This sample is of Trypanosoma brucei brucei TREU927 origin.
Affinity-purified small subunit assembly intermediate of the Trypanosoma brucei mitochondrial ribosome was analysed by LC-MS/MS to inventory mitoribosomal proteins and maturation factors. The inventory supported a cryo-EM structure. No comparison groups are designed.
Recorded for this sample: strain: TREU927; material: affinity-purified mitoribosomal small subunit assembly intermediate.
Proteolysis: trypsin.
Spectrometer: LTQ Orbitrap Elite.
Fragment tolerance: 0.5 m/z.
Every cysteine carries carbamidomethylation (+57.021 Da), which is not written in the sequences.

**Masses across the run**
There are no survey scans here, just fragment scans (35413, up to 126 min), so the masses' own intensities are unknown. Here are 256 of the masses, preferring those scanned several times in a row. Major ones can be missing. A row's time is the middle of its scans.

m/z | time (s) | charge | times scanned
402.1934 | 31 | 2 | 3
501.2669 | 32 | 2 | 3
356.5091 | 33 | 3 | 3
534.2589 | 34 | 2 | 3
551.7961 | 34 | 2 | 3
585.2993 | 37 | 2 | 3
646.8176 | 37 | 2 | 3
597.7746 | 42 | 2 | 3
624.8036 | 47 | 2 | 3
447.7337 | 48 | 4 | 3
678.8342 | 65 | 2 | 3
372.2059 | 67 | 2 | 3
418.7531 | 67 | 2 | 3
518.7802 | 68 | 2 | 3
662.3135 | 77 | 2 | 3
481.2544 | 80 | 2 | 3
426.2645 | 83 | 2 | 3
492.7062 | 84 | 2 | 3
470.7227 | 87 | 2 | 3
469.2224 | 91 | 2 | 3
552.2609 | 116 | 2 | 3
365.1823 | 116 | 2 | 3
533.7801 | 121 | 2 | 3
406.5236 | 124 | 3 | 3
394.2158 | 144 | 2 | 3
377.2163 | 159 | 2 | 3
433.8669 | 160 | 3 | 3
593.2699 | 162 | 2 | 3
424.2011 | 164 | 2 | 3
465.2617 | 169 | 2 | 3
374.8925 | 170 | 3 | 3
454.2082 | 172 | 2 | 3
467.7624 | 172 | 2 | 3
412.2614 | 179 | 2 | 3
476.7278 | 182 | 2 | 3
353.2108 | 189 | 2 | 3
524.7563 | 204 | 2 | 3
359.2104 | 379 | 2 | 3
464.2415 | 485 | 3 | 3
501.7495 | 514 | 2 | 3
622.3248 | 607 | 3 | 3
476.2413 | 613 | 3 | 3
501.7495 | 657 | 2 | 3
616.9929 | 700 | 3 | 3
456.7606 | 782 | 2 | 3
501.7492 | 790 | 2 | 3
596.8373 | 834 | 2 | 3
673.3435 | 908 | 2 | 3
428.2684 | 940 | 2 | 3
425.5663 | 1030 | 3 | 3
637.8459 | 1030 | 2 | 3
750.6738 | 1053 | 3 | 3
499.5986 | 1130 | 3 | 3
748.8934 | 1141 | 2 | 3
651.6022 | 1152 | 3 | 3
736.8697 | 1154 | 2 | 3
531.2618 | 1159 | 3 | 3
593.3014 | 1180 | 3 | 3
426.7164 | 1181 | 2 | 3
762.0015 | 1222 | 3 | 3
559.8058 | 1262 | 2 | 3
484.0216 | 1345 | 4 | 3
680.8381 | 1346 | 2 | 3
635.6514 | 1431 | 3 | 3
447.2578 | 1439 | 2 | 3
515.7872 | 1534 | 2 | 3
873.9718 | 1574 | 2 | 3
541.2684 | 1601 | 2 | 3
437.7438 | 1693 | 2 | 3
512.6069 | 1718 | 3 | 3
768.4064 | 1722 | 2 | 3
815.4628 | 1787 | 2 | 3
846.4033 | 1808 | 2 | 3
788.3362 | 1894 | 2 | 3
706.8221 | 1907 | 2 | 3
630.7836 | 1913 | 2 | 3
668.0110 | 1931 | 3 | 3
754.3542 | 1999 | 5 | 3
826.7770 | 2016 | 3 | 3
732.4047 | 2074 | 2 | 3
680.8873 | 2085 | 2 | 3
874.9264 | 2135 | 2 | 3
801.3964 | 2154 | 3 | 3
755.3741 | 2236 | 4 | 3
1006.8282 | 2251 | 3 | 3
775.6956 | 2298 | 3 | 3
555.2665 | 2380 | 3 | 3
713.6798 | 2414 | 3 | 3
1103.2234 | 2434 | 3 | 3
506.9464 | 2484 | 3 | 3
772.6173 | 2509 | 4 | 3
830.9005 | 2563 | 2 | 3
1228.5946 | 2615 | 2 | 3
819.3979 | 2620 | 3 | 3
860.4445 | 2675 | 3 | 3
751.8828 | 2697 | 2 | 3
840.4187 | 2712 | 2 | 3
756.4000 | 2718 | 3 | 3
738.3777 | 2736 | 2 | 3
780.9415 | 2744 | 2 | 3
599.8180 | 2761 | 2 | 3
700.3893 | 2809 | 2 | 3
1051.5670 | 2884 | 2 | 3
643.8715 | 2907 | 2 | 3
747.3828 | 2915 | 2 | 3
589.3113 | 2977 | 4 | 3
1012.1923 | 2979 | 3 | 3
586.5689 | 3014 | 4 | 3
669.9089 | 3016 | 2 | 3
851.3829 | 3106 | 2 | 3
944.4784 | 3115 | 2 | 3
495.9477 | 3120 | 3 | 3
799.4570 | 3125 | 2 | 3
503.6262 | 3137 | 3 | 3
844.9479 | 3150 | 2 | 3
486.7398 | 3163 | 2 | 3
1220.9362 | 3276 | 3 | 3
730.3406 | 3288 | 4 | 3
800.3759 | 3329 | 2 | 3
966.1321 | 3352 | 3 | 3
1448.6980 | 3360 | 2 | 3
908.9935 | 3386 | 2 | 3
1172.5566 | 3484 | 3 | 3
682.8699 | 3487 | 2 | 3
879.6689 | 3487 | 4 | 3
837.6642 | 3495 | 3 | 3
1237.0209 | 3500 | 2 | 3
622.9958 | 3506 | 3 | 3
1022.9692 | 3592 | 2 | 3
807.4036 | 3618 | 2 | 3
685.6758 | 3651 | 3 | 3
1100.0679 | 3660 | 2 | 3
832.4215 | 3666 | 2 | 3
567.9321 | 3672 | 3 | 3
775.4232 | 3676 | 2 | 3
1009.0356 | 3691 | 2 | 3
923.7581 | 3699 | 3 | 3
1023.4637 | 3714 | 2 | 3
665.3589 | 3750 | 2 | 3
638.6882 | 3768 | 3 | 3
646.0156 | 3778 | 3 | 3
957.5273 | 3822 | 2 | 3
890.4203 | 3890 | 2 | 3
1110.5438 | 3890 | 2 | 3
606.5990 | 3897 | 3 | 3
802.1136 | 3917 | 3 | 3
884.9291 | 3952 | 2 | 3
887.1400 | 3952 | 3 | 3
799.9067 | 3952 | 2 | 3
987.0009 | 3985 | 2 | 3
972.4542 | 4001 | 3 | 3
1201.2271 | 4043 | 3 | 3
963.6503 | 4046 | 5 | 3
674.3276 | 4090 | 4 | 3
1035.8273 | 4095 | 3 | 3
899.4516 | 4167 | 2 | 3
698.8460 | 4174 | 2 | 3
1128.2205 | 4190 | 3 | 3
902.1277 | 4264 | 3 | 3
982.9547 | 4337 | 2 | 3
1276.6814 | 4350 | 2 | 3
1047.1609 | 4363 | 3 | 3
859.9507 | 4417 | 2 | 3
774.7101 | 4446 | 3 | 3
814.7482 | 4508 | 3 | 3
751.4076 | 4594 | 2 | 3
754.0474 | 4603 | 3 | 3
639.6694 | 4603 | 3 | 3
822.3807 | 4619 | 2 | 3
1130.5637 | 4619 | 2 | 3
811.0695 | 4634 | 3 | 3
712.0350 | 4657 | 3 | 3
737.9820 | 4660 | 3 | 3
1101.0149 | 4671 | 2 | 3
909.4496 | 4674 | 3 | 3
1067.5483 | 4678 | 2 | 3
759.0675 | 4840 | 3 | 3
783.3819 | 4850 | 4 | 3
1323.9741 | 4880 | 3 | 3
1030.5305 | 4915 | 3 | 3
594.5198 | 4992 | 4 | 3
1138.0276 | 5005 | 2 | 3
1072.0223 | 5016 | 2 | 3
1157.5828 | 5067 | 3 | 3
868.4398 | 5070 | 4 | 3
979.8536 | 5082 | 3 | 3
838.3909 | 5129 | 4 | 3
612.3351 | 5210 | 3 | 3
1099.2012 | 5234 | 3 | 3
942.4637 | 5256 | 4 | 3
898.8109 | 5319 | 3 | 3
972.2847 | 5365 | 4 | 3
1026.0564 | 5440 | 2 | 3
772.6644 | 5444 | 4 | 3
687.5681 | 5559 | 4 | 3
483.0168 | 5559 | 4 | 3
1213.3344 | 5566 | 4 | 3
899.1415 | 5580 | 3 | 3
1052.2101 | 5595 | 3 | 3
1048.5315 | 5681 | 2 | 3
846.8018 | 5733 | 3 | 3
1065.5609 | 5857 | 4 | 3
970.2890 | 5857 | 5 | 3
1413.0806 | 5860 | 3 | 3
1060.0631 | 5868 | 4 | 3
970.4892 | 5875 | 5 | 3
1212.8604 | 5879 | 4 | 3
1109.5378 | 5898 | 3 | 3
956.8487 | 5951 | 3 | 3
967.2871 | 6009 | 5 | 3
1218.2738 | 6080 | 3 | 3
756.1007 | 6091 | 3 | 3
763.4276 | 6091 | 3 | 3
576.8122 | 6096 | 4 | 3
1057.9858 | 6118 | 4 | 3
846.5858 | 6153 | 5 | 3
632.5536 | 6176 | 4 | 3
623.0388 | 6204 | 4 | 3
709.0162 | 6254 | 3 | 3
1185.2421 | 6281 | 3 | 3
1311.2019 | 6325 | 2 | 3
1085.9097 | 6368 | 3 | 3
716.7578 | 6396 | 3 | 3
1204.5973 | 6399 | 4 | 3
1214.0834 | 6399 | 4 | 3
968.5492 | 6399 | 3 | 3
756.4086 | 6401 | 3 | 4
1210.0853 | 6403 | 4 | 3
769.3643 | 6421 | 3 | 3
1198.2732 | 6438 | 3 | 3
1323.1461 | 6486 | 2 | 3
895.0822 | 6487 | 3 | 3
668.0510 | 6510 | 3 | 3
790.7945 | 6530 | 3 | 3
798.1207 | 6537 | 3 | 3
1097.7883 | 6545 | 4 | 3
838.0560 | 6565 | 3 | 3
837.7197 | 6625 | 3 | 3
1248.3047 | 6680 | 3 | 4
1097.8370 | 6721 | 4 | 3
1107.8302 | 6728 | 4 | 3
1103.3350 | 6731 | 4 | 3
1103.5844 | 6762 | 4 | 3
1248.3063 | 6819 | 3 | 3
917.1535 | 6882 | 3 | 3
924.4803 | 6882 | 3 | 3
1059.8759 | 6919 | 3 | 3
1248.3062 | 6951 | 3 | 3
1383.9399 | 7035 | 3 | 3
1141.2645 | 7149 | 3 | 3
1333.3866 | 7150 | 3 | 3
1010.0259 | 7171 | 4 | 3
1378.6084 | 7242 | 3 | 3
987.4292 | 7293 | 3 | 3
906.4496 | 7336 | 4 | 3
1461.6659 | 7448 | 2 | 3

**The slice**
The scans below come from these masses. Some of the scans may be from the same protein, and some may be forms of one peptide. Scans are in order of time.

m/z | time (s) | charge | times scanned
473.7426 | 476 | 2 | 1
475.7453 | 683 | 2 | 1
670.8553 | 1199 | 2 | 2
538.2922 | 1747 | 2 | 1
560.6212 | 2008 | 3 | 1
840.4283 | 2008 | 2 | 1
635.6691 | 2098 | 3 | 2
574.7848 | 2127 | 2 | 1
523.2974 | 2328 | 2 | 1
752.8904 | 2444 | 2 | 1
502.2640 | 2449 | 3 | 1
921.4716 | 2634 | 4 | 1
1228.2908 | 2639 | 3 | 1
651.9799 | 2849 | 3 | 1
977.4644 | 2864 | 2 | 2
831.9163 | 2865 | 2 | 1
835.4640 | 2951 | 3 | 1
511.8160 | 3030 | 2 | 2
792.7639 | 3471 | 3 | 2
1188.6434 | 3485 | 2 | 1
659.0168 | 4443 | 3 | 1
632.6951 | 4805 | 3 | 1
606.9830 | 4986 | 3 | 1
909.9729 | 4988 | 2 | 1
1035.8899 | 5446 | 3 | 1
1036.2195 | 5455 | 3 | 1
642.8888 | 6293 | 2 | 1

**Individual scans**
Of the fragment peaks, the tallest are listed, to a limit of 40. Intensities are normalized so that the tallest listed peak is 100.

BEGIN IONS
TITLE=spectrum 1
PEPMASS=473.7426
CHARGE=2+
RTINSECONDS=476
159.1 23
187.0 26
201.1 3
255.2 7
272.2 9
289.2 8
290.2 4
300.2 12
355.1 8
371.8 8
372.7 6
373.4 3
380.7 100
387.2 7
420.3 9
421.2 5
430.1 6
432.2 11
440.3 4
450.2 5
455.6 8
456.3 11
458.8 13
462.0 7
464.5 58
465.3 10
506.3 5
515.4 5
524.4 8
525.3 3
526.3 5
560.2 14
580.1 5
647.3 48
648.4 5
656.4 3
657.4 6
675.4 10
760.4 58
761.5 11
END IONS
Peptide: SVLSQCPR (near certain, 99%)
Explained peaks:
* 159.1 = a2+
* 187.0 = b2+
* 255.2 = y2-NH3+
* 272.2 = y2+ or a3+
* 300.2 = b3+
* 380.7 = y6++
* 387.2 = b4+
* 432.2 = y3+
* 464.5 = parent-H2O++
* 515.4 = b5+
* 560.2 = y4+
* 647.3 = y5+
* 648.4 = y5+ isotope
* 657.4 = b6-H2O+
* 675.4 = b6+
* 760.4 = y6+
* 761.5 = y6+ isotope

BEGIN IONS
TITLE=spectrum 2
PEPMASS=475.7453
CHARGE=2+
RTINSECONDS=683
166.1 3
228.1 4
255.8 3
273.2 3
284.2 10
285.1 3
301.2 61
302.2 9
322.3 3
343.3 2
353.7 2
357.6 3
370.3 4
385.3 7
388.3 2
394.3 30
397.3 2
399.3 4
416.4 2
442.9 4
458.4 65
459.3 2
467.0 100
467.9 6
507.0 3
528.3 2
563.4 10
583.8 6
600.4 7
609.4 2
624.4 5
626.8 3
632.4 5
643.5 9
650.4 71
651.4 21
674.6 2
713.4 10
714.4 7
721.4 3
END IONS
Peptide: YHSFLQR (near certain, 98%)
Explained peaks:
* 273.2 = a2+
* 284.2 = b2-NH3+
* 301.2 = b2+
* 370.3 = b3-H2O+
* 388.3 = b3+
* 394.3 = y6++
* 399.3 = y3-NH3+
* 467.0 = parent-H2O++
* 563.4 = y4+
* 632.4 = y5-H2O+
* 650.4 = y5+
* 651.4 = y5+ isotope

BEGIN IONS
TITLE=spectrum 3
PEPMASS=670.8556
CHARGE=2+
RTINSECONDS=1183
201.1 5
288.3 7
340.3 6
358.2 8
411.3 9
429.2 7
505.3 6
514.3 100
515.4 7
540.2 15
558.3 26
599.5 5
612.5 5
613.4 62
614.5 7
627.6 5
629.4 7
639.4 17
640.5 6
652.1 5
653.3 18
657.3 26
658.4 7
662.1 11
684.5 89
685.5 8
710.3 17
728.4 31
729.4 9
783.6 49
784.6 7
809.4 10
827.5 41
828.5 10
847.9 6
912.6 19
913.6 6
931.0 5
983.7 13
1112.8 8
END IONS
Peptide: EVEAEVAVPAAGAK (near certain, 99%)
Explained peaks:
* 340.3 = b3-H2O+
* 358.2 = b3+
* 411.3 = b4-H2O+
* 429.2 = b4+
* 514.3 = y6+
* 515.4 = y6+ isotope
* 540.2 = b5-H2O+
* 558.3 = b5+
* 613.4 = y7+
* 614.5 = y7+ isotope
* 629.4 = a6+
* 639.4 = b6-H2O+
* 640.5 = b6-H2O+ isotope
* 657.3 = b6+
* 658.4 = b6+ isotope
* 662.1 = parent-H2O++
* 684.5 = y8+
* 685.5 = y8+ isotope
* 710.3 = b7-H2O+
* 728.4 = b7+
* 729.4 = b7+ isotope
* 783.6 = y9+
* 784.6 = y9+ isotope
* 809.4 = b8-H2O+
* 827.5 = b8+
* 828.5 = b8+ isotope
* 912.6 = y10+
* 913.6 = y10+ isotope
* 983.7 = y11+
* 1112.8 = y12+

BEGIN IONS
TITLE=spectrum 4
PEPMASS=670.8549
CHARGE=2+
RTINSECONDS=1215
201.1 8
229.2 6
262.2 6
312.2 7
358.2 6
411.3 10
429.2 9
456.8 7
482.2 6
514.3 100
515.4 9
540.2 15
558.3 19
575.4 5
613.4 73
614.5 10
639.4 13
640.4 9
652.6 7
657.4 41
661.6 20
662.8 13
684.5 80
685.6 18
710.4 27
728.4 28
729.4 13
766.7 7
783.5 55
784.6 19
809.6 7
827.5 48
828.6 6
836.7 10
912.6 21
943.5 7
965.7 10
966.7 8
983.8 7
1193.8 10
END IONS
The same precursor as scan 3. Recurring here: that scan's b6+, b7+, b8+, y6+, y7+, y8+, y9+ and y10+.
Peptide: EVEAEVAVPAAGAK (near certain, 99%)
Explained peaks:
* 229.2 = b2+
* 358.2 = b3+
* 411.3 = b4-H2O+
* 429.2 = b4+
* 456.8 = y10++
* 514.3 = y6+
* 515.4 = y6+ isotope
* 540.2 = b5-H2O+
* 558.3 = b5+
* 613.4 = y7+
* 614.5 = y7+ isotope
* 639.4 = b6-H2O+
* 657.4 = b6+
* 684.5 = y8+
* 685.6 = y8+ isotope
* 710.4 = b7-H2O+
* 728.4 = b7+
* 729.4 = b7+ isotope
* 783.5 = y9+
* 784.6 = y9+ isotope
* 827.5 = b8+
* 828.6 = b8+ isotope
* 912.6 = y10+
* 965.7 = y11-H2O+
* 1193.8 = y13-H2O+

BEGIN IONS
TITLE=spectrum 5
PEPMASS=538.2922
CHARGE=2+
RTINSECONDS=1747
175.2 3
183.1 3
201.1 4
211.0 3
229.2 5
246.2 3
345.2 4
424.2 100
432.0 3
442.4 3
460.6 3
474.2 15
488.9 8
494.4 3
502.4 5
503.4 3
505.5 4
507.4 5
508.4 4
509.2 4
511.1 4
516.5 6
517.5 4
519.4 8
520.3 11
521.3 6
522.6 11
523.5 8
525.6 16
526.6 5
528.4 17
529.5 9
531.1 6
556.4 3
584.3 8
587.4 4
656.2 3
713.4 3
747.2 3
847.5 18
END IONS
Peptide: EVPYIEVAR (near certain, 99%)
Explained peaks:
* 175.2 = y1+
* 201.1 = a2+
* 211.0 = b2-H2O+
* 246.2 = y2+
* 345.2 = y3+
* 424.2 = y7++
* 474.2 = y4+
* 584.3 = b5-H2O+
* 587.4 = y5+
* 713.4 = b6-H2O+
* 847.5 = y7+

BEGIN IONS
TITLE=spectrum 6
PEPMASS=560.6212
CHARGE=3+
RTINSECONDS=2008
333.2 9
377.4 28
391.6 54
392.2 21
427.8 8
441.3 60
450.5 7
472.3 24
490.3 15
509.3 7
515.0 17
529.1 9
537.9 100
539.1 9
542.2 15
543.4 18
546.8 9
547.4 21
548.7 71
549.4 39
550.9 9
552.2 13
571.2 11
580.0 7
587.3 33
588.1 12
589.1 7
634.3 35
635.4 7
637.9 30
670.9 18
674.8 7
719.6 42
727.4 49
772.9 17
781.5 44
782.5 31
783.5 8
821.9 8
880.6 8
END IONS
Peptide: QNYTVGHVFSGLTTR (near certain, 99%)
Explained peaks:
* 377.4 = y3+
* 391.6 = y7++
* 450.5 = b8++
* 472.3 = y4-H2O+
* 490.3 = y4+
* 509.3 = y9++
* 515.0 = b9-H2O++
* 537.9 = y10++
* 547.4 = y5+
* 587.3 = y11++
* 634.3 = y6+
* 635.4 = y6+ isotope
* 637.9 = y12++
* 719.6 = y13++
* 781.5 = y7+
* 880.6 = y8+

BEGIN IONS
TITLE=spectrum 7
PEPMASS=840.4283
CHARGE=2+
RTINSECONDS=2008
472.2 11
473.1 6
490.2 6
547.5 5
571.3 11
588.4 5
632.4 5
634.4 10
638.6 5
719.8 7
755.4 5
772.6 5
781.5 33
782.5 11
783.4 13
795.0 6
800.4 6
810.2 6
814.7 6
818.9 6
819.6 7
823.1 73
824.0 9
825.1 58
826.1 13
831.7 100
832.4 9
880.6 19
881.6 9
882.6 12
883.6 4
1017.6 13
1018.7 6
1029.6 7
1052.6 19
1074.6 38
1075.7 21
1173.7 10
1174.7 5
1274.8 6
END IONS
Same neutral mass as scan 6, at another charge and at about the same time. Shared peaks include scan 6's y5+, y6+, y7+ and y8+.
Peptide: QNYTVGHVFSGLTTR (near certain, 99%)
Explained peaks:
* 490.2 = b4-NH3+
* 547.5 = y5+
* 588.4 = b5-H2O+
* 634.4 = y6+
* 781.5 = y7+
* 782.5 = y7+ isotope
* 783.4 = b7-NH3+
* 800.4 = b7+
* 831.7 = parent-H2O++
* 880.6 = y8+
* 881.6 = y8+ isotope
* 1017.6 = y9+
* 1018.7 = y9+ isotope
* 1029.6 = b9-NH3+
* 1074.6 = y10+
* 1075.7 = y10+ isotope
* 1173.7 = y11+
* 1174.7 = y11+ isotope
* 1274.8 = y12+

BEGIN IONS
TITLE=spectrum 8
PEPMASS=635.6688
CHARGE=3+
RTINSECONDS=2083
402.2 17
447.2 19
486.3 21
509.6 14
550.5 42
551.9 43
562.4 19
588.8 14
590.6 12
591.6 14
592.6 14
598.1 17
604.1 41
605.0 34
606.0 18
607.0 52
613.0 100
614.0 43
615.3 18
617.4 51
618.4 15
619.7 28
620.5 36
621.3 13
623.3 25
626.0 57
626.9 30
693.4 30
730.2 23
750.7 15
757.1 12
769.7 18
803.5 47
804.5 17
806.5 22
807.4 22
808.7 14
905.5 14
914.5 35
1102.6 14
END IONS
Peptide: LLRPHWPAQLMDASGGR (near certain, 99%)
Explained peaks:
* 447.2 = y5+
* 486.3 = b8++
* 550.5 = b9++
* 551.9 = y11++
* 562.4 = y6+
* 598.1 = b10-H2O++ or y16+++
* 607.0 = b10++
* 617.4 = b5+
* 618.4 = b5+ isotope
* 693.4 = y7+
* 730.2 = b12++
* 803.5 = b6+
* 804.5 = b6+ isotope
* 806.5 = y8+
* 1102.6 = y11+

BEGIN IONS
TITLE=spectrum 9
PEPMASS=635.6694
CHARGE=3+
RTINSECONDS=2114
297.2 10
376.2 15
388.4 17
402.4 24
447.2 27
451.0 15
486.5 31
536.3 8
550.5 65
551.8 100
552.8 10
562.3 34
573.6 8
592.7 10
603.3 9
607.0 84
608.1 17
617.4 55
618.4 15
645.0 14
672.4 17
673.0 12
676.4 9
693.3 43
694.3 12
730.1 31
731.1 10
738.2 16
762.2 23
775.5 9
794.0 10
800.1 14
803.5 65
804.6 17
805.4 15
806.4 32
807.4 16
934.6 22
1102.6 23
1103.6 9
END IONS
The same precursor as scan 8. The peaks in common include that scan's b10++, b12++, y5+, y6+, y7+, y8+, y11+ and y11++.
Peptide: LLRPHWPAQLMDASGGR (near certain, 99%)
Explained peaks:
* 376.2 = y4+
* 402.4 = b6++
* 447.2 = y5+
* 451.0 = b7++
* 486.5 = b8++
* 550.5 = b9++
* 551.8 = y11++
* 562.3 = y6+
* 607.0 = b10++
* 617.4 = b5+
* 618.4 = b5+ isotope
* 645.0 = y12++
* 672.4 = b11++
* 676.4 = y7-NH3+
* 693.3 = y7+
* 694.3 = y7+ isotope
* 730.1 = b12++
* 762.2 = y14++
* 775.5 = a6+
* 800.1 = b14-H2O++
* 803.5 = b6+
* 804.6 = b6+ isotope
* 806.4 = y8+
* 807.4 = y8+ isotope
* 934.6 = y9+
* 1102.6 = y11+
* 1103.6 = y11+ isotope

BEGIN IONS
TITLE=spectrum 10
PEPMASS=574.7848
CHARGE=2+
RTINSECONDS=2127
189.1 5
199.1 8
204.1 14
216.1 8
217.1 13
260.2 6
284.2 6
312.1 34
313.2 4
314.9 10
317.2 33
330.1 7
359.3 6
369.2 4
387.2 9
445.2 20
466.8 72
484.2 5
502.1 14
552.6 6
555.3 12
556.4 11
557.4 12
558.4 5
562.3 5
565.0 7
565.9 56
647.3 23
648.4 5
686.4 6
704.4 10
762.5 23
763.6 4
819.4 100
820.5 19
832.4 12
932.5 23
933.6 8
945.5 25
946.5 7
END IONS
Peptide: DTLGDAMQLGK (near certain, 99%)
Explained peaks:
* 189.1 = a2+
* 199.1 = b2-H2O+
* 204.1 = y2+
* 217.1 = b2+
* 312.1 = b3-H2O+
* 317.2 = y3+
* 330.1 = b3+
* 359.3 = a4+
* 369.2 = b4-H2O+
* 387.2 = b4+
* 445.2 = y4+
* 466.8 = y9++
* 484.2 = b5-H2O+
* 502.1 = b5+
* 555.3 = b6-H2O+
* 565.9 = parent-H2O++
* 647.3 = y6+
* 648.4 = y6+ isotope
* 686.4 = b7-H2O+
* 704.4 = b7+
* 762.5 = y7+
* 763.6 = y7+ isotope
* 819.4 = y8+
* 820.5 = y8+ isotope
* 832.4 = b8+
* 932.5 = y9+
* 933.6 = y9+ isotope
* 945.5 = b9+
* 946.5 = b9+ isotope

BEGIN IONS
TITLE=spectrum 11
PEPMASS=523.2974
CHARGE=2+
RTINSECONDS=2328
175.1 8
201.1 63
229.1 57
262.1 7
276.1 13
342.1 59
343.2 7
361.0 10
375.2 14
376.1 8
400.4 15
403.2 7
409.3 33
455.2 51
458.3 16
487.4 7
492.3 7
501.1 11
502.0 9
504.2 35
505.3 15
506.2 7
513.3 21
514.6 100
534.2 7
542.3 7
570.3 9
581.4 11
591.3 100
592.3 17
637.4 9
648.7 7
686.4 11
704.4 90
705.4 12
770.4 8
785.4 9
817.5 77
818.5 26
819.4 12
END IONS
Peptide: DILLSEVTR (near certain, 99%)
Explained peaks:
* 175.1 = y1+
* 201.1 = a2+
* 229.1 = b2+
* 276.1 = y2+
* 342.1 = b3+
* 375.2 = y3+
* 400.4 = y7-H2O++
* 409.3 = y7++
* 455.2 = b4+
* 504.2 = y4+
* 505.3 = y4+ isotope
* 514.6 = parent-H2O++
* 542.3 = b5+
* 591.3 = y5+
* 592.3 = y5+ isotope
* 686.4 = y6-H2O+
* 704.4 = y6+
* 705.4 = y6+ isotope
* 770.4 = b7+
* 817.5 = y7+
* 818.5 = y7+ isotope

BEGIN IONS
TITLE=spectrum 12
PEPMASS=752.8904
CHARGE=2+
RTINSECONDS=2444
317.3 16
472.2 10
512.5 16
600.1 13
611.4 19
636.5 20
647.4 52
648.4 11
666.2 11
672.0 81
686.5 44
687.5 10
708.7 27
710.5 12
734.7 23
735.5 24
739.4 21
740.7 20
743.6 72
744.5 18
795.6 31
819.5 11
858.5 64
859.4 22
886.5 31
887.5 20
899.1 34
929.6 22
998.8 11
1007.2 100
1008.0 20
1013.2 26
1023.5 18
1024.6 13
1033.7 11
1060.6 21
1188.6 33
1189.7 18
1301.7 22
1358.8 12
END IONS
Compared with scan 10, the neutral mass is about 356.21 Da heavier. Recurring here: that scan's y3+, y6+ and y8+. Moved by the same mass: scan 10's b3+ to 686.5 (b6+ here), b5+ to 858.5 (b8+ here), b7+ to 1060.6 (b10+ here), b8+ to 1188.6 (b11+ here), b9+ to 1301.7 (b12+ here).
Peptide: SLRDTLGDAMQLGK (near certain, 99%)
Explained peaks:
* 317.3 = y3+
* 472.2 = b4+
* 647.4 = y6+
* 648.4 = y6+ isotope
* 686.5 = b6+
* 687.5 = b6+ isotope
* 819.5 = y8+
* 858.5 = b8+
* 859.4 = b8+ isotope
* 929.6 = b9+
* 1033.7 = y10+
* 1060.6 = b10+
* 1188.6 = b11+
* 1189.7 = b11+ isotope
* 1301.7 = b12+
* 1358.8 = b13+

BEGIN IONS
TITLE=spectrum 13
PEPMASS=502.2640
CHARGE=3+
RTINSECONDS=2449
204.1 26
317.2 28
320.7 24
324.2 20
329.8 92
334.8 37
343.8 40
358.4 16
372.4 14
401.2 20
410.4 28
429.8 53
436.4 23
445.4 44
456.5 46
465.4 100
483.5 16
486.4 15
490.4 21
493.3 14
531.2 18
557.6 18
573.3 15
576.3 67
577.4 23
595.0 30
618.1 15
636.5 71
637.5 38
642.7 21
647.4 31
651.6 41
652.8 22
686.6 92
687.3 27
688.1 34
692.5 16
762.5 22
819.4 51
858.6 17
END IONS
Same neutral mass as scan 12, at another charge and at about the same time. Shared peaks include scan 12's y3+, y6+ and y8+.
Peptide: SLRDTLGDAMQLGK (near certain, 99%)
Explained peaks:
* 204.1 = y2+
* 317.2 = y3+
* 324.2 = y6++
* 343.8 = b6++
* 372.4 = b7++
* 410.4 = y8++
* 429.8 = b8++
* 445.4 = y4+
* 456.5 = b9-H2O++
* 465.4 = b9++
* 531.2 = b10++
* 573.3 = b5+
* 576.3 = y5+
* 577.4 = y5+ isotope
* 595.0 = b11++
* 647.4 = y6+
* 651.6 = b12++
* 652.8 = y12++
* 762.5 = y7+
* 819.4 = y8+

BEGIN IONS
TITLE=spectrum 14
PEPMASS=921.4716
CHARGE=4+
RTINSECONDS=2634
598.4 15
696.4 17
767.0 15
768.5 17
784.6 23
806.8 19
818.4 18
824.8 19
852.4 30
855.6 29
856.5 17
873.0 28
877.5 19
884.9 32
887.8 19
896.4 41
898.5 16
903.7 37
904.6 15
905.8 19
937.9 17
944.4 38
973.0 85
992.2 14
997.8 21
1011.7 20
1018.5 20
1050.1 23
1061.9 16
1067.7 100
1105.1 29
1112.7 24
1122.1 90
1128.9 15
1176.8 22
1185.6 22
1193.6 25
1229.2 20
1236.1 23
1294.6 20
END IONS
Peptide: ASTLELNNPVVTHTAHTPVTLTATTDAASGNIYSSK (very likely, 90%)
Explained peaks:
* 767.0 = b22+++
* 768.5 = y7+
* 855.6 = y8+
* 856.5 = y8+ isotope
* 896.4 = b26+++
* 992.2 = b19++
* 997.8 = y10+
* 1011.7 = a10+
* 1067.7 = b32+++
* 1112.7 = y11+
* 1185.6 = b23++
* 1236.1 = b24++

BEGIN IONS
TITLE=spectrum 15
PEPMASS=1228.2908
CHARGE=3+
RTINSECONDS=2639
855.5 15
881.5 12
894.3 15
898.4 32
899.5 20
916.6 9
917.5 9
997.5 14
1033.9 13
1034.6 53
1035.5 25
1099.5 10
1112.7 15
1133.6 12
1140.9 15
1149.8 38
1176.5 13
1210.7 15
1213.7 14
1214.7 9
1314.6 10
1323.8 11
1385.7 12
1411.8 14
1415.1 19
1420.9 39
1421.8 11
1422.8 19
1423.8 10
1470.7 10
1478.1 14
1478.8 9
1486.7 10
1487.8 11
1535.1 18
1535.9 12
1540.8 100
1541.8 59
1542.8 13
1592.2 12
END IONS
Same neutral mass as scan 14, in a different charge state and at about the same time. Shared peaks include that scan's y8+, y10+ and y11+.
Peptide: ASTLELNNPVVTHTAHTPVTLTATTDAASGNIYSSK (very likely, 90%)
Explained peaks:
* 855.5 = y8+
* 894.3 = b17++
* 997.5 = y10+
* 1099.5 = b21++
* 1112.7 = y11+
* 1149.8 = b22++
* 1213.7 = y12+
* 1214.7 = y12+ isotope
* 1314.6 = y13+
* 1385.7 = y14+
* 1415.1 = b28++
* 1420.9 = y28++
* 1486.7 = y15+
* 1487.8 = y15+ isotope
* 1535.1 = y30++ or b31-H2O++

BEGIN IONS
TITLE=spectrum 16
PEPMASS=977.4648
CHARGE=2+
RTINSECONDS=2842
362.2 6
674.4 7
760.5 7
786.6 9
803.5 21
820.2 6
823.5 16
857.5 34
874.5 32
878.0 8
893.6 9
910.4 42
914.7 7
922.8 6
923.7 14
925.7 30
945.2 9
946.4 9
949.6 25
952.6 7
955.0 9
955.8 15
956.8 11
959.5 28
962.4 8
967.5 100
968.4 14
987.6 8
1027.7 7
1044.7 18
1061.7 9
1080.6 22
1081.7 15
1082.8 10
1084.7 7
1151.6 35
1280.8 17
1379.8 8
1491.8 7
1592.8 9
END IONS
Peptide: NIAFEVEAIGSCEATSQK (near certain, 99%)
Explained peaks:
* 362.2 = y3+
* 674.4 = b6+
* 786.6 = b7-NH3+
* 803.5 = b7+
* 823.5 = y7+
* 857.5 = b8-NH3+
* 874.5 = b8+
* 910.4 = y8+
* 949.6 = y9-H2O+
* 967.5 = y9+
* 968.4 = y9+ isotope
* 987.6 = b9+
* 1027.7 = b10-NH3+
* 1044.7 = b10+
* 1080.6 = y10+
* 1081.7 = y10+ isotope
* 1151.6 = y11+
* 1280.8 = y12+
* 1379.8 = y13+
* 1592.8 = b15+

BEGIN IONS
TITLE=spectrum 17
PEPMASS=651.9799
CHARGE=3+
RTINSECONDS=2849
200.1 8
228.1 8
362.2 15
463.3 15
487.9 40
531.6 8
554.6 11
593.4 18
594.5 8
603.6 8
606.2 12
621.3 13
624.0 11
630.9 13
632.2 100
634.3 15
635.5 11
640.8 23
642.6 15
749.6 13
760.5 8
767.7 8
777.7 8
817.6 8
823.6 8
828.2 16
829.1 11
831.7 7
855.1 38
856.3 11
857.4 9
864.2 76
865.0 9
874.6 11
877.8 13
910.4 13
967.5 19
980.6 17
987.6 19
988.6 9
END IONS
Same neutral mass as scan 16, in a different charge state and at about the same time. Recurring here: scan 16's b8+, b9+, y3+, y8+ and y9+.
Peptide: NIAFEVEAIGSCEATSQK (near certain, 99%)
Explained peaks:
* 200.1 = a2+
* 228.1 = b2+
* 362.2 = y3+
* 463.3 = y4+
* 640.8 = y12++
* 855.1 = y16-H2O++
* 864.2 = y16++
* 874.6 = b8+
* 910.4 = y8+
* 967.5 = y9+
* 987.6 = b9+
* 988.6 = b9+ isotope

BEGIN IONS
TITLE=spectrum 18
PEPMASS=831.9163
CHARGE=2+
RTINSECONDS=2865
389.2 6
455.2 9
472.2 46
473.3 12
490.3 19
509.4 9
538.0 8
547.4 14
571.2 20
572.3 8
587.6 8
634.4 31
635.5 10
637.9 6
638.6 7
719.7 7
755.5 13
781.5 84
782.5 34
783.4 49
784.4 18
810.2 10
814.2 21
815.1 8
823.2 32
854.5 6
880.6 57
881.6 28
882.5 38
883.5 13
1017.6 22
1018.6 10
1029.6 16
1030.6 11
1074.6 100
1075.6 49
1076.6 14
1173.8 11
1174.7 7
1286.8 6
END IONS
Against scan 6, this peptide measures about 17.02 Da lighter. The peaks in common include scan 6's y5+, y6+, y7+, y8+, y9++, y10++, y12++ and y13++.
Peptide: [-17.0265]-QNYTVGHVFSGLTTR (near certain, 99%)
Explained peaks:
* 389.2 = b3+
* 472.2 = b4-H2O+
* 490.3 = b4+ or y4+
* 509.4 = y9++
* 538.0 = y10++
* 547.4 = y5+
* 571.2 = b5-H2O+
* 634.4 = y6+
* 635.5 = y6+ isotope
* 637.9 = y12++
* 719.7 = y13++
* 755.5 = a7+
* 781.5 = y7+
* 782.5 = y7+ isotope
* 783.4 = b7+
* 784.4 = b7+ isotope
* 823.2 = parent-H2O++
* 854.5 = a8+
* 880.6 = y8+
* 881.6 = y8+ isotope
* 882.5 = b8+
* 883.5 = b8+ isotope
* 1017.6 = y9+
* 1018.6 = y9+ isotope
* 1029.6 = b9+
* 1030.6 = b9+ isotope
* 1074.6 = y10+
* 1075.6 = y10+ isotope
* 1173.8 = y11+
* 1174.7 = y11+ isotope
* 1286.8 = b12+

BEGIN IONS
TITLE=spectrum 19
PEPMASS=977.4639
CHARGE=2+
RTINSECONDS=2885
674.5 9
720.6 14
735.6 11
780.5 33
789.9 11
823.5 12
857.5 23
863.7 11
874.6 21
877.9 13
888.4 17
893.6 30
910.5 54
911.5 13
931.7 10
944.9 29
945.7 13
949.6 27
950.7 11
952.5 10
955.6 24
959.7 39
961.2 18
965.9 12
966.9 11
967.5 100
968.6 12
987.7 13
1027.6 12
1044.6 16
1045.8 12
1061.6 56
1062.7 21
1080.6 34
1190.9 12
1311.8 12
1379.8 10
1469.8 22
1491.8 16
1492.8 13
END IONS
The same precursor as scan 16. Shared peaks include scan 16's b8+, b9+, b10+, y7+, y8+, y9+, y10+ and y13+.
Peptide: NIAFEVEAIGSCEATSQK (very likely, 90%)
Explained peaks:
* 674.5 = b6+
* 823.5 = y7+
* 857.5 = b8-NH3+
* 874.6 = b8+
* 910.5 = y8+
* 911.5 = y8+ isotope
* 959.7 = a9+
* 967.5 = y9+
* 987.7 = b9+
* 1027.6 = b10-NH3+
* 1044.6 = b10+
* 1080.6 = y10+
* 1379.8 = y13+
* 1491.8 = b14+
* 1492.8 = b14+ isotope

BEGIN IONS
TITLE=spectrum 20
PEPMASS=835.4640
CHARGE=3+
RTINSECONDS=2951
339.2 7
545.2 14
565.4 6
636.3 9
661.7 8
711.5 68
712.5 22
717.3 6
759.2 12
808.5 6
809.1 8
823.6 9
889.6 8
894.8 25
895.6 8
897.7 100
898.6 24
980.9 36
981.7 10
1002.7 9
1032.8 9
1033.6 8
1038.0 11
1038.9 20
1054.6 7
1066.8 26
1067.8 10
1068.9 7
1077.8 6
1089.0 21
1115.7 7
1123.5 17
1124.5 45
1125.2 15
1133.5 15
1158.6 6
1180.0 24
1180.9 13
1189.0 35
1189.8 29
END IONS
Peptide: KEATDGDATVGIAPRPVDPLQLLK (near certain, 99%)
Explained peaks:
* 545.2 = b5+
* 711.5 = y6+
* 712.5 = y6+ isotope
* 717.3 = b7+
* 759.2 = y14++
* 889.6 = b9+
* 894.8 = y17++
* 897.7 = b18++
* 980.9 = y19++
* 1002.7 = b20++
* 1038.0 = y20++
* 1066.8 = b21++
* 1089.0 = y21++
* 1123.5 = b22++
* 1124.5 = y22++
* 1158.6 = b12+
* 1180.0 = b23++ or y23-H2O++
* 1189.0 = y23++

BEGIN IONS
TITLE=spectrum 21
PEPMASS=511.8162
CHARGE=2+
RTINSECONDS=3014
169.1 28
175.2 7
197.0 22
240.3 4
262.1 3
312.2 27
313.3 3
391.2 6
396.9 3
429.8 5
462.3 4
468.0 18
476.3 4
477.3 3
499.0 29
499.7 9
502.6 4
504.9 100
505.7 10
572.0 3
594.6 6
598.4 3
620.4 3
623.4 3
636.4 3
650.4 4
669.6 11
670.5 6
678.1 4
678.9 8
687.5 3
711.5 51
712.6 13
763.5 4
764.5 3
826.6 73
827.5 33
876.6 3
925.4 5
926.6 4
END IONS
Peptide: PVDPLQLLK (near certain, 99%)
Explained peaks:
* 169.1 = a2+
* 197.0 = b2+
* 312.2 = b3+
* 391.2 = b4-H2O+
* 650.4 = b6+
* 711.5 = y6+
* 712.6 = y6+ isotope
* 763.5 = b7+
* 826.6 = y7+
* 827.5 = y7+ isotope
* 876.6 = b8+

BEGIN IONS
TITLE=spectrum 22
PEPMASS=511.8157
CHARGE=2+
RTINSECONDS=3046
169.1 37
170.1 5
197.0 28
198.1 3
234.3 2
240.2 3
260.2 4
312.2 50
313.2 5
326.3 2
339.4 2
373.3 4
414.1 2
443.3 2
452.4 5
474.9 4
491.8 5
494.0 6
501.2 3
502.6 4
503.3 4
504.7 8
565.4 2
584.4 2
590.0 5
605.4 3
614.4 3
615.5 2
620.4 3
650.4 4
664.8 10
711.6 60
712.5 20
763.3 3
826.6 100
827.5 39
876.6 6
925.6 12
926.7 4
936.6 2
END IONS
Same precursor as scan 21. The peaks in common include that scan's b2+, b3+, b6+, b8+, y6+ and y7+.
Peptide: PVDPLQLLK (near certain, 99%)
Explained peaks:
* 169.1 = a2+
* 197.0 = b2+
* 260.2 = y2+
* 312.2 = b3+
* 373.3 = y3+
* 614.4 = y5+
* 650.4 = b6+
* 711.6 = y6+
* 712.5 = y6+ isotope
* 826.6 = y7+
* 827.5 = y7+ isotope
* 876.6 = b8+
* 925.6 = y8+
* 926.7 = y8+ isotope

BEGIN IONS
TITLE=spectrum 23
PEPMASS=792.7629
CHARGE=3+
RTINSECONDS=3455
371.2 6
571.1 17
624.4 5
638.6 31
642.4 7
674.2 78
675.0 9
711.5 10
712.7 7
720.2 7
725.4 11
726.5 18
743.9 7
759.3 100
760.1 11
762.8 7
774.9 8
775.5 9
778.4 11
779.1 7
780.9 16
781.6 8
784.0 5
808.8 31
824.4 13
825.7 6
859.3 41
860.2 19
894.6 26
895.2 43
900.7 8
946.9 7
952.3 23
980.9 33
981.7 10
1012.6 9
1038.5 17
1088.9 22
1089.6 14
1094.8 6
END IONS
Relative to scan 20, this peptide measures about 128.10 Da lighter. Recurring here: scan 20's y6+, y14++, y17++, y19++, y20++ and y21++.
Peptide: EATDGDATVGIAPRPVDPLQLLK (near certain, 99%)
Explained peaks:
* 571.1 = b6-H2O+
* 638.6 = y11++
* 642.4 = b7-H2O+
* 674.2 = y12++
* 711.5 = y6+
* 726.5 = b15++
* 759.3 = y14++
* 808.8 = y15++
* 824.4 = b17-H2O++
* 859.3 = y16++
* 894.6 = y17++
* 952.3 = y18++
* 980.9 = y19++
* 1038.5 = y20++
* 1088.9 = y21++

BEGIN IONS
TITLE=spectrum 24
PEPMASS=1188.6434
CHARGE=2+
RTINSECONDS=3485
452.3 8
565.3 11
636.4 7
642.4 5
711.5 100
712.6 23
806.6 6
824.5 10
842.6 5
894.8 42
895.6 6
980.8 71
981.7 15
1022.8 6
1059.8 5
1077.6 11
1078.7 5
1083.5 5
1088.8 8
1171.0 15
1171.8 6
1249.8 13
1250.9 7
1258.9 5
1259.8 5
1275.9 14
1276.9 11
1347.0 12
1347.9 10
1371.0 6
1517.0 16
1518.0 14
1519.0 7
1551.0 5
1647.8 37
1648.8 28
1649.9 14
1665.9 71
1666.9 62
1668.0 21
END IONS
The same neutral mass as scan 23, at another charge. The peaks in common include scan 23's y6+, y17++, y19++ and y21++.
Peptide: EATDGDATVGIAPRPVDPLQLLK (very likely, 90%)
Explained peaks:
* 642.4 = b7-H2O+
* 711.5 = y6+
* 712.6 = y6+ isotope
* 824.5 = b17-H2O++
* 842.6 = b9-H2O+
* 894.8 = y17++
* 980.8 = y19++
* 1022.8 = y9+
* 1083.5 = b12-H2O+
* 1088.8 = y21++
* 1258.9 = y11-NH3+
* 1259.8 = y11-NH3+ isotope
* 1275.9 = y11+
* 1276.9 = y11+ isotope
* 1347.0 = y12+
* 1347.9 = y12+ isotope
* 1517.0 = y14+
* 1518.0 = y14+ isotope
* 1551.0 = b16+
* 1647.8 = b17-H2O+
* 1648.8 = b17-H2O+ isotope
* 1665.9 = b17+
* 1666.9 = b17+ isotope

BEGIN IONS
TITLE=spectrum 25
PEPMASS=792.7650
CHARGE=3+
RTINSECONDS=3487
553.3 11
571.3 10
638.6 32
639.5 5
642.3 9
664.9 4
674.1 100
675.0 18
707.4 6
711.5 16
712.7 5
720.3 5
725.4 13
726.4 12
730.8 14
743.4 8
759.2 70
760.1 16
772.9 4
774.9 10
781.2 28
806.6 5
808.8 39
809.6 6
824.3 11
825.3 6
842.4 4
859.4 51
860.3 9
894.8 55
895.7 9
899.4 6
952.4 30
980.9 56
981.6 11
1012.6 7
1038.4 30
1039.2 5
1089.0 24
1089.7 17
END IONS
The same neutral mass as scan 24, at another charge and at about the same time. Shared peaks include that scan's y6+, y17++, y19++ and y21++.
Peptide: EATDGDATVGIAPRPVDPLQLLK (near certain, 99%)
Explained peaks:
* 571.3 = b6-H2O+
* 638.6 = y11++
* 642.3 = b7-H2O+
* 664.9 = y12-H2O++
* 674.1 = y12++
* 711.5 = y6+
* 712.7 = y6+ isotope
* 730.8 = y13++
* 743.4 = b8-H2O+
* 759.2 = y14++
* 808.8 = y15++
* 842.4 = b9-H2O+
* 859.4 = y16++
* 894.8 = y17++
* 899.4 = b10-H2O+
* 952.4 = y18++
* 980.9 = y19++
* 1012.6 = b11-H2O+
* 1038.4 = y20++
* 1089.0 = y21++

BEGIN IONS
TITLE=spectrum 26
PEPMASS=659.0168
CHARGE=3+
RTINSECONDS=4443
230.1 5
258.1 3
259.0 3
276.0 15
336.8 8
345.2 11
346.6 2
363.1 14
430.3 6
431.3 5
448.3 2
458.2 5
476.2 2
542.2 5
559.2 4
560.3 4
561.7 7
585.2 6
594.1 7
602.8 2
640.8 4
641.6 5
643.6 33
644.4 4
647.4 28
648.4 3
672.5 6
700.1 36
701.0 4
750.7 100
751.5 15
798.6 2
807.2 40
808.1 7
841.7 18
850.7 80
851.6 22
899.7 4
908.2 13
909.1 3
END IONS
Peptide: CDSLTLVQSIADEIVRR (near certain, 99%)
Explained peaks:
* 258.1 = b2-H2O+
* 276.0 = b2+
* 345.2 = b3-H2O+
* 363.1 = b3+
* 430.3 = y3+
* 458.2 = b4-H2O+
* 476.2 = b4+
* 594.1 = y10++
* 643.6 = y11++
* 672.5 = y5+
* 700.1 = y12++
* 750.7 = y13++
* 807.2 = y14++
* 841.7 = y15-H2O++
* 850.7 = y15++
* 908.2 = y16++

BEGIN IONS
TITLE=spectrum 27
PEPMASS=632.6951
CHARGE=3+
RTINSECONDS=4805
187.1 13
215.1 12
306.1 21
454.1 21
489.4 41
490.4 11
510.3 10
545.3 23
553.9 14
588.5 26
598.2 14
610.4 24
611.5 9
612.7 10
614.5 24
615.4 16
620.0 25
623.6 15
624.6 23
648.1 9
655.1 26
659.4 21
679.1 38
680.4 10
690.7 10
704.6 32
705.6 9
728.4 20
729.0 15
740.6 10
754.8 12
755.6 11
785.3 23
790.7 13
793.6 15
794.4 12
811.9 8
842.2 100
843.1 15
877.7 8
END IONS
Peptide: HVNTVELLISMAVTLQK (near certain, 99%)
Explained peaks:
* 454.1 = b8++
* 489.4 = y4+
* 490.4 = y4+ isotope
* 553.9 = b10++
* 588.5 = y5+
* 610.4 = b11-H2O++
* 655.1 = b12++
* 659.4 = y6+
* 680.4 = b6+
* 704.6 = b13++
* 793.6 = b7+
* 811.9 = b15++
* 877.7 = y8+

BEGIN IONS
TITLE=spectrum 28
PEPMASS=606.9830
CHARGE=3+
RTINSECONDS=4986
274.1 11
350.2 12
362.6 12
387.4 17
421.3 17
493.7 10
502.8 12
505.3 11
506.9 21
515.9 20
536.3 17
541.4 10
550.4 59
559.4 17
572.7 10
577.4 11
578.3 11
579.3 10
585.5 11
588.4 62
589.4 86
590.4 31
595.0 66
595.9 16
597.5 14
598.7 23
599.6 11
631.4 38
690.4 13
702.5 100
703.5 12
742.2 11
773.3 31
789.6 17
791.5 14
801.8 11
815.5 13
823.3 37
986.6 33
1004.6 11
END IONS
Peptide: CDSLTLVQSIADEIVR (near certain, 99%)
Explained peaks:
* 274.1 = y2+
* 387.4 = y3+
* 502.8 = b9++
* 506.9 = y9-H2O++
* 515.9 = y9++
* 550.4 = b10-H2O++
* 559.4 = b10++
* 577.4 = b5+
* 595.0 = b11++
* 631.4 = y5+
* 690.4 = b6+
* 702.5 = y6+
* 703.5 = y6+ isotope
* 789.6 = b7+
* 815.5 = y7+
* 823.3 = b15++
* 986.6 = b9-H2O+
* 1004.6 = b9+

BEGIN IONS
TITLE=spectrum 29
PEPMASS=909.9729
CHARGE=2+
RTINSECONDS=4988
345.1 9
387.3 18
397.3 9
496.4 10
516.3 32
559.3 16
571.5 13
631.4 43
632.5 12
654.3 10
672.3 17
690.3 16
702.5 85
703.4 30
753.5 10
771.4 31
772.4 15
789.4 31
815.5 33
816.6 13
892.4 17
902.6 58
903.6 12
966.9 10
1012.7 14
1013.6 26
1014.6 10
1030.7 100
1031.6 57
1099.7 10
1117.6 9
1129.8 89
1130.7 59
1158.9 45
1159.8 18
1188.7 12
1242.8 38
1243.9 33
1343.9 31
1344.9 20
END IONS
The same neutral mass as scan 28, at another charge and at about the same time. Shared peaks include that scan's b6+, b7+, y3+, y5+, y6+ and y7+.
Peptide: CDSLTLVQSIADEIVR (very likely, 90%)
Explained peaks:
* 345.1 = b3-H2O+
* 387.3 = y3+
* 516.3 = y4+
* 559.3 = b5-H2O+
* 631.4 = y5+
* 632.5 = y5+ isotope
* 672.3 = b6-H2O+
* 690.3 = b6+
* 702.5 = y6+
* 703.4 = y6+ isotope
* 771.4 = b7-H2O+
* 772.4 = b7-H2O+ isotope
* 789.4 = b7+
* 815.5 = y7+
* 816.6 = y7+ isotope
* 902.6 = y8+
* 903.6 = y8+ isotope
* 1012.7 = y9-H2O+
* 1013.6 = y9-NH3+
* 1014.6 = y9-NH3+ isotope
* 1030.7 = y9+
* 1031.6 = y9+ isotope
* 1117.6 = b10+
* 1129.8 = y10+
* 1130.7 = y10+ isotope
* 1188.7 = b11+
* 1242.8 = y11+
* 1243.9 = y11+ isotope
* 1343.9 = y12+
* 1344.9 = y12+ isotope

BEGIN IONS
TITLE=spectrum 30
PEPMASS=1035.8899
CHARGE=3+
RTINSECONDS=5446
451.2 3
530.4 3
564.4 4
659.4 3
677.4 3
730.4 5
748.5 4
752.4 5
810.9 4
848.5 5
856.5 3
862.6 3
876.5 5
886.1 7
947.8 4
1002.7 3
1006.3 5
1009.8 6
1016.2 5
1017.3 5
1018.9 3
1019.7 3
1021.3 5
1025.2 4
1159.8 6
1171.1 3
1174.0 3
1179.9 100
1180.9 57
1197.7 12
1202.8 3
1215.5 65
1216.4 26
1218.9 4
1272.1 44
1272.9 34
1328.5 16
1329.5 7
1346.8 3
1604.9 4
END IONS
Peptide: TSDFLLAPMVHYLDREELLQLSLFVR (very likely, 90%)
Explained peaks:
* 451.2 = b4+
* 564.4 = b5+
* 659.4 = b6-H2O+
* 677.4 = b6+
* 730.4 = b7-H2O+
* 748.5 = b7+
* 862.6 = y7+
* 886.1 = y22+++
* 947.8 = y15++
* 1009.8 = b17++
* 1016.2 = y16++
* 1179.9 = y19++
* 1215.5 = y20++
* 1272.1 = y21++
* 1328.5 = y22++
* 1346.8 = y11+

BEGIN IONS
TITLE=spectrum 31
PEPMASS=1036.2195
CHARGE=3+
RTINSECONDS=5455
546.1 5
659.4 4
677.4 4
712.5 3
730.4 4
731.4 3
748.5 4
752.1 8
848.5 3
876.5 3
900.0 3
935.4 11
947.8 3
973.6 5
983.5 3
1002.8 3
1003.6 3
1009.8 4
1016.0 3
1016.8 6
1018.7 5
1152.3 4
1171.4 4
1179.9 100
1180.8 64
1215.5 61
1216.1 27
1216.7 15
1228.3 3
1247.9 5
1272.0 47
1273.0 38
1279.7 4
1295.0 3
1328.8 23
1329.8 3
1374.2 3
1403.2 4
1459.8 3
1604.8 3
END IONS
Peptide: TSDFLLAPMVHYLDREELLQLSLFVR via the M+1 peak (toss-up, 45%) / TSDFLLAPMVHYLDREELLQ[+0.9840]LSLFVR (toss-up, 45%)
Explained peaks for the leading candidate:
* 659.4 = b6-H2O+
* 677.4 = b6+
* 730.4 = b7-H2O+
* 748.5 = b7+
* 752.1 = y12++
* 947.8 = y15++
* 1009.8 = b17++
* 1016.0 = y16++
* 1179.9 = y19++
* 1215.5 = y20++
* 1272.0 = y21++

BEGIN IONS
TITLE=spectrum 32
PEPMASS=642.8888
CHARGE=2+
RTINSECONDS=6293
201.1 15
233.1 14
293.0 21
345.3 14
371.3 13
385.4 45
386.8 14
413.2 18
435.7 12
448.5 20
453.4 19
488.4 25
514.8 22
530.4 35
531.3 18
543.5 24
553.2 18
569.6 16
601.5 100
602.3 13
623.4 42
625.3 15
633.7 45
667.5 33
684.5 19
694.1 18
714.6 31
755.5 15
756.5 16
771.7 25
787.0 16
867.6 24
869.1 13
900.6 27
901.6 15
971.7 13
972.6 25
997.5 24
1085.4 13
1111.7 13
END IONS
Peptide: SLLAWIAELLR (near certain, 99%)
Explained peaks:
* 201.1 = b2+
* 385.4 = b4+
* 530.4 = y4+
* 601.5 = y5+
* 602.3 = y5+ isotope
* 633.7 = parent-H2O++
* 684.5 = b6+
* 714.6 = y6+
* 755.5 = b7+
* 900.6 = y7+
* 901.6 = y7+ isotope
* 971.7 = y8+
* 997.5 = b9+

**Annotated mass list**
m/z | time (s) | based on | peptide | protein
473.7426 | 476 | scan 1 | SVLSQCPR | Tb08.28A12.190
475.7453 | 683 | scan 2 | YHSFLQR | Tb08.28A12.190
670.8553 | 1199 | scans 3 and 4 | EVEAEVAVPAAGAK | Tb08.28A12.190
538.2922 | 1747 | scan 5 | EVPYIEVAR | Tb08.28A12.190
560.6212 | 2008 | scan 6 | QNYTVGHVFSGLTTR | Tb08.28A12.190
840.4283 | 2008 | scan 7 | QNYTVGHVFSGLTTR | Tb08.28A12.190
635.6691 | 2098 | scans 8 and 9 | LLRPHWPAQLMDASGGR | Tb08.28A12.190
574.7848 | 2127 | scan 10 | DTLGDAMQLGK | Tb08.28A12.190
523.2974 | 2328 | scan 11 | DILLSEVTR | Tb08.28A12.190
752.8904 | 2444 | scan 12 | SLRDTLGDAMQLGK | Tb08.28A12.190
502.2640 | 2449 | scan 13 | SLRDTLGDAMQLGK | Tb08.28A12.190
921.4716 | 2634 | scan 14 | ASTLELNNPVVTHTAHTPVTLTATTDAASGNIYSSK | Tb08.28A12.190
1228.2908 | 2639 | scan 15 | ASTLELNNPVVTHTAHTPVTLTATTDAASGNIYSSK | Tb08.28A12.190
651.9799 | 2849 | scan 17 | NIAFEVEAIGSCEATSQK | Tb08.28A12.190
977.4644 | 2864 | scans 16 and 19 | NIAFEVEAIGSCEATSQK | Tb08.28A12.190
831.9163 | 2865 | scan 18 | [-17.0265]-QNYTVGHVFSGLTTR | Tb08.28A12.190
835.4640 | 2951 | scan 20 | KEATDGDATVGIAPRPVDPLQLLK | Tb08.28A12.190
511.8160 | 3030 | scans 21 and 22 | PVDPLQLLK | Tb08.28A12.190
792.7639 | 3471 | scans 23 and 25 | EATDGDATVGIAPRPVDPLQLLK | Tb08.28A12.190
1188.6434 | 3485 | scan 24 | EATDGDATVGIAPRPVDPLQLLK | Tb08.28A12.190
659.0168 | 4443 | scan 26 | CDSLTLVQSIADEIVRR | Tb08.28A12.190
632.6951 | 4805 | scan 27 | HVNTVELLISMAVTLQK | Tb08.28A12.190
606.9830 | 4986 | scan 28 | CDSLTLVQSIADEIVR | Tb08.28A12.190
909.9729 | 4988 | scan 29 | CDSLTLVQSIADEIVR | Tb08.28A12.190
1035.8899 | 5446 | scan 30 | TSDFLLAPMVHYLDREELLQLSLFVR | Tb08.28A12.190
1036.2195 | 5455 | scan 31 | TSDFLLAPMVHYLDREELLQLSLFVR via the M+1 peak (uncertain) | Tb08.28A12.190
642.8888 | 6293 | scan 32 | SLLAWIAELLR | Tb08.28A12.190

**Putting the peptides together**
- Scans 1, 2, 3, 4, 5, 6, 7, 8, 9, 10, 11, 12, 13, 14, 15, 16, 17, 18, 19, 20, 21, 22, 23, 24, 25, 26, 27, 28, 29, 30, 31 and 32: 19 peptides of Uncharacterized protein (Tb08.28A12.190, Q57WL3). These scans cover residues 33-82, 92-108, 128-151, 194-202, 208-251, 262-269, 330-343, 386-400, 431-448, 492-517 and 521-537 of its 905 residues.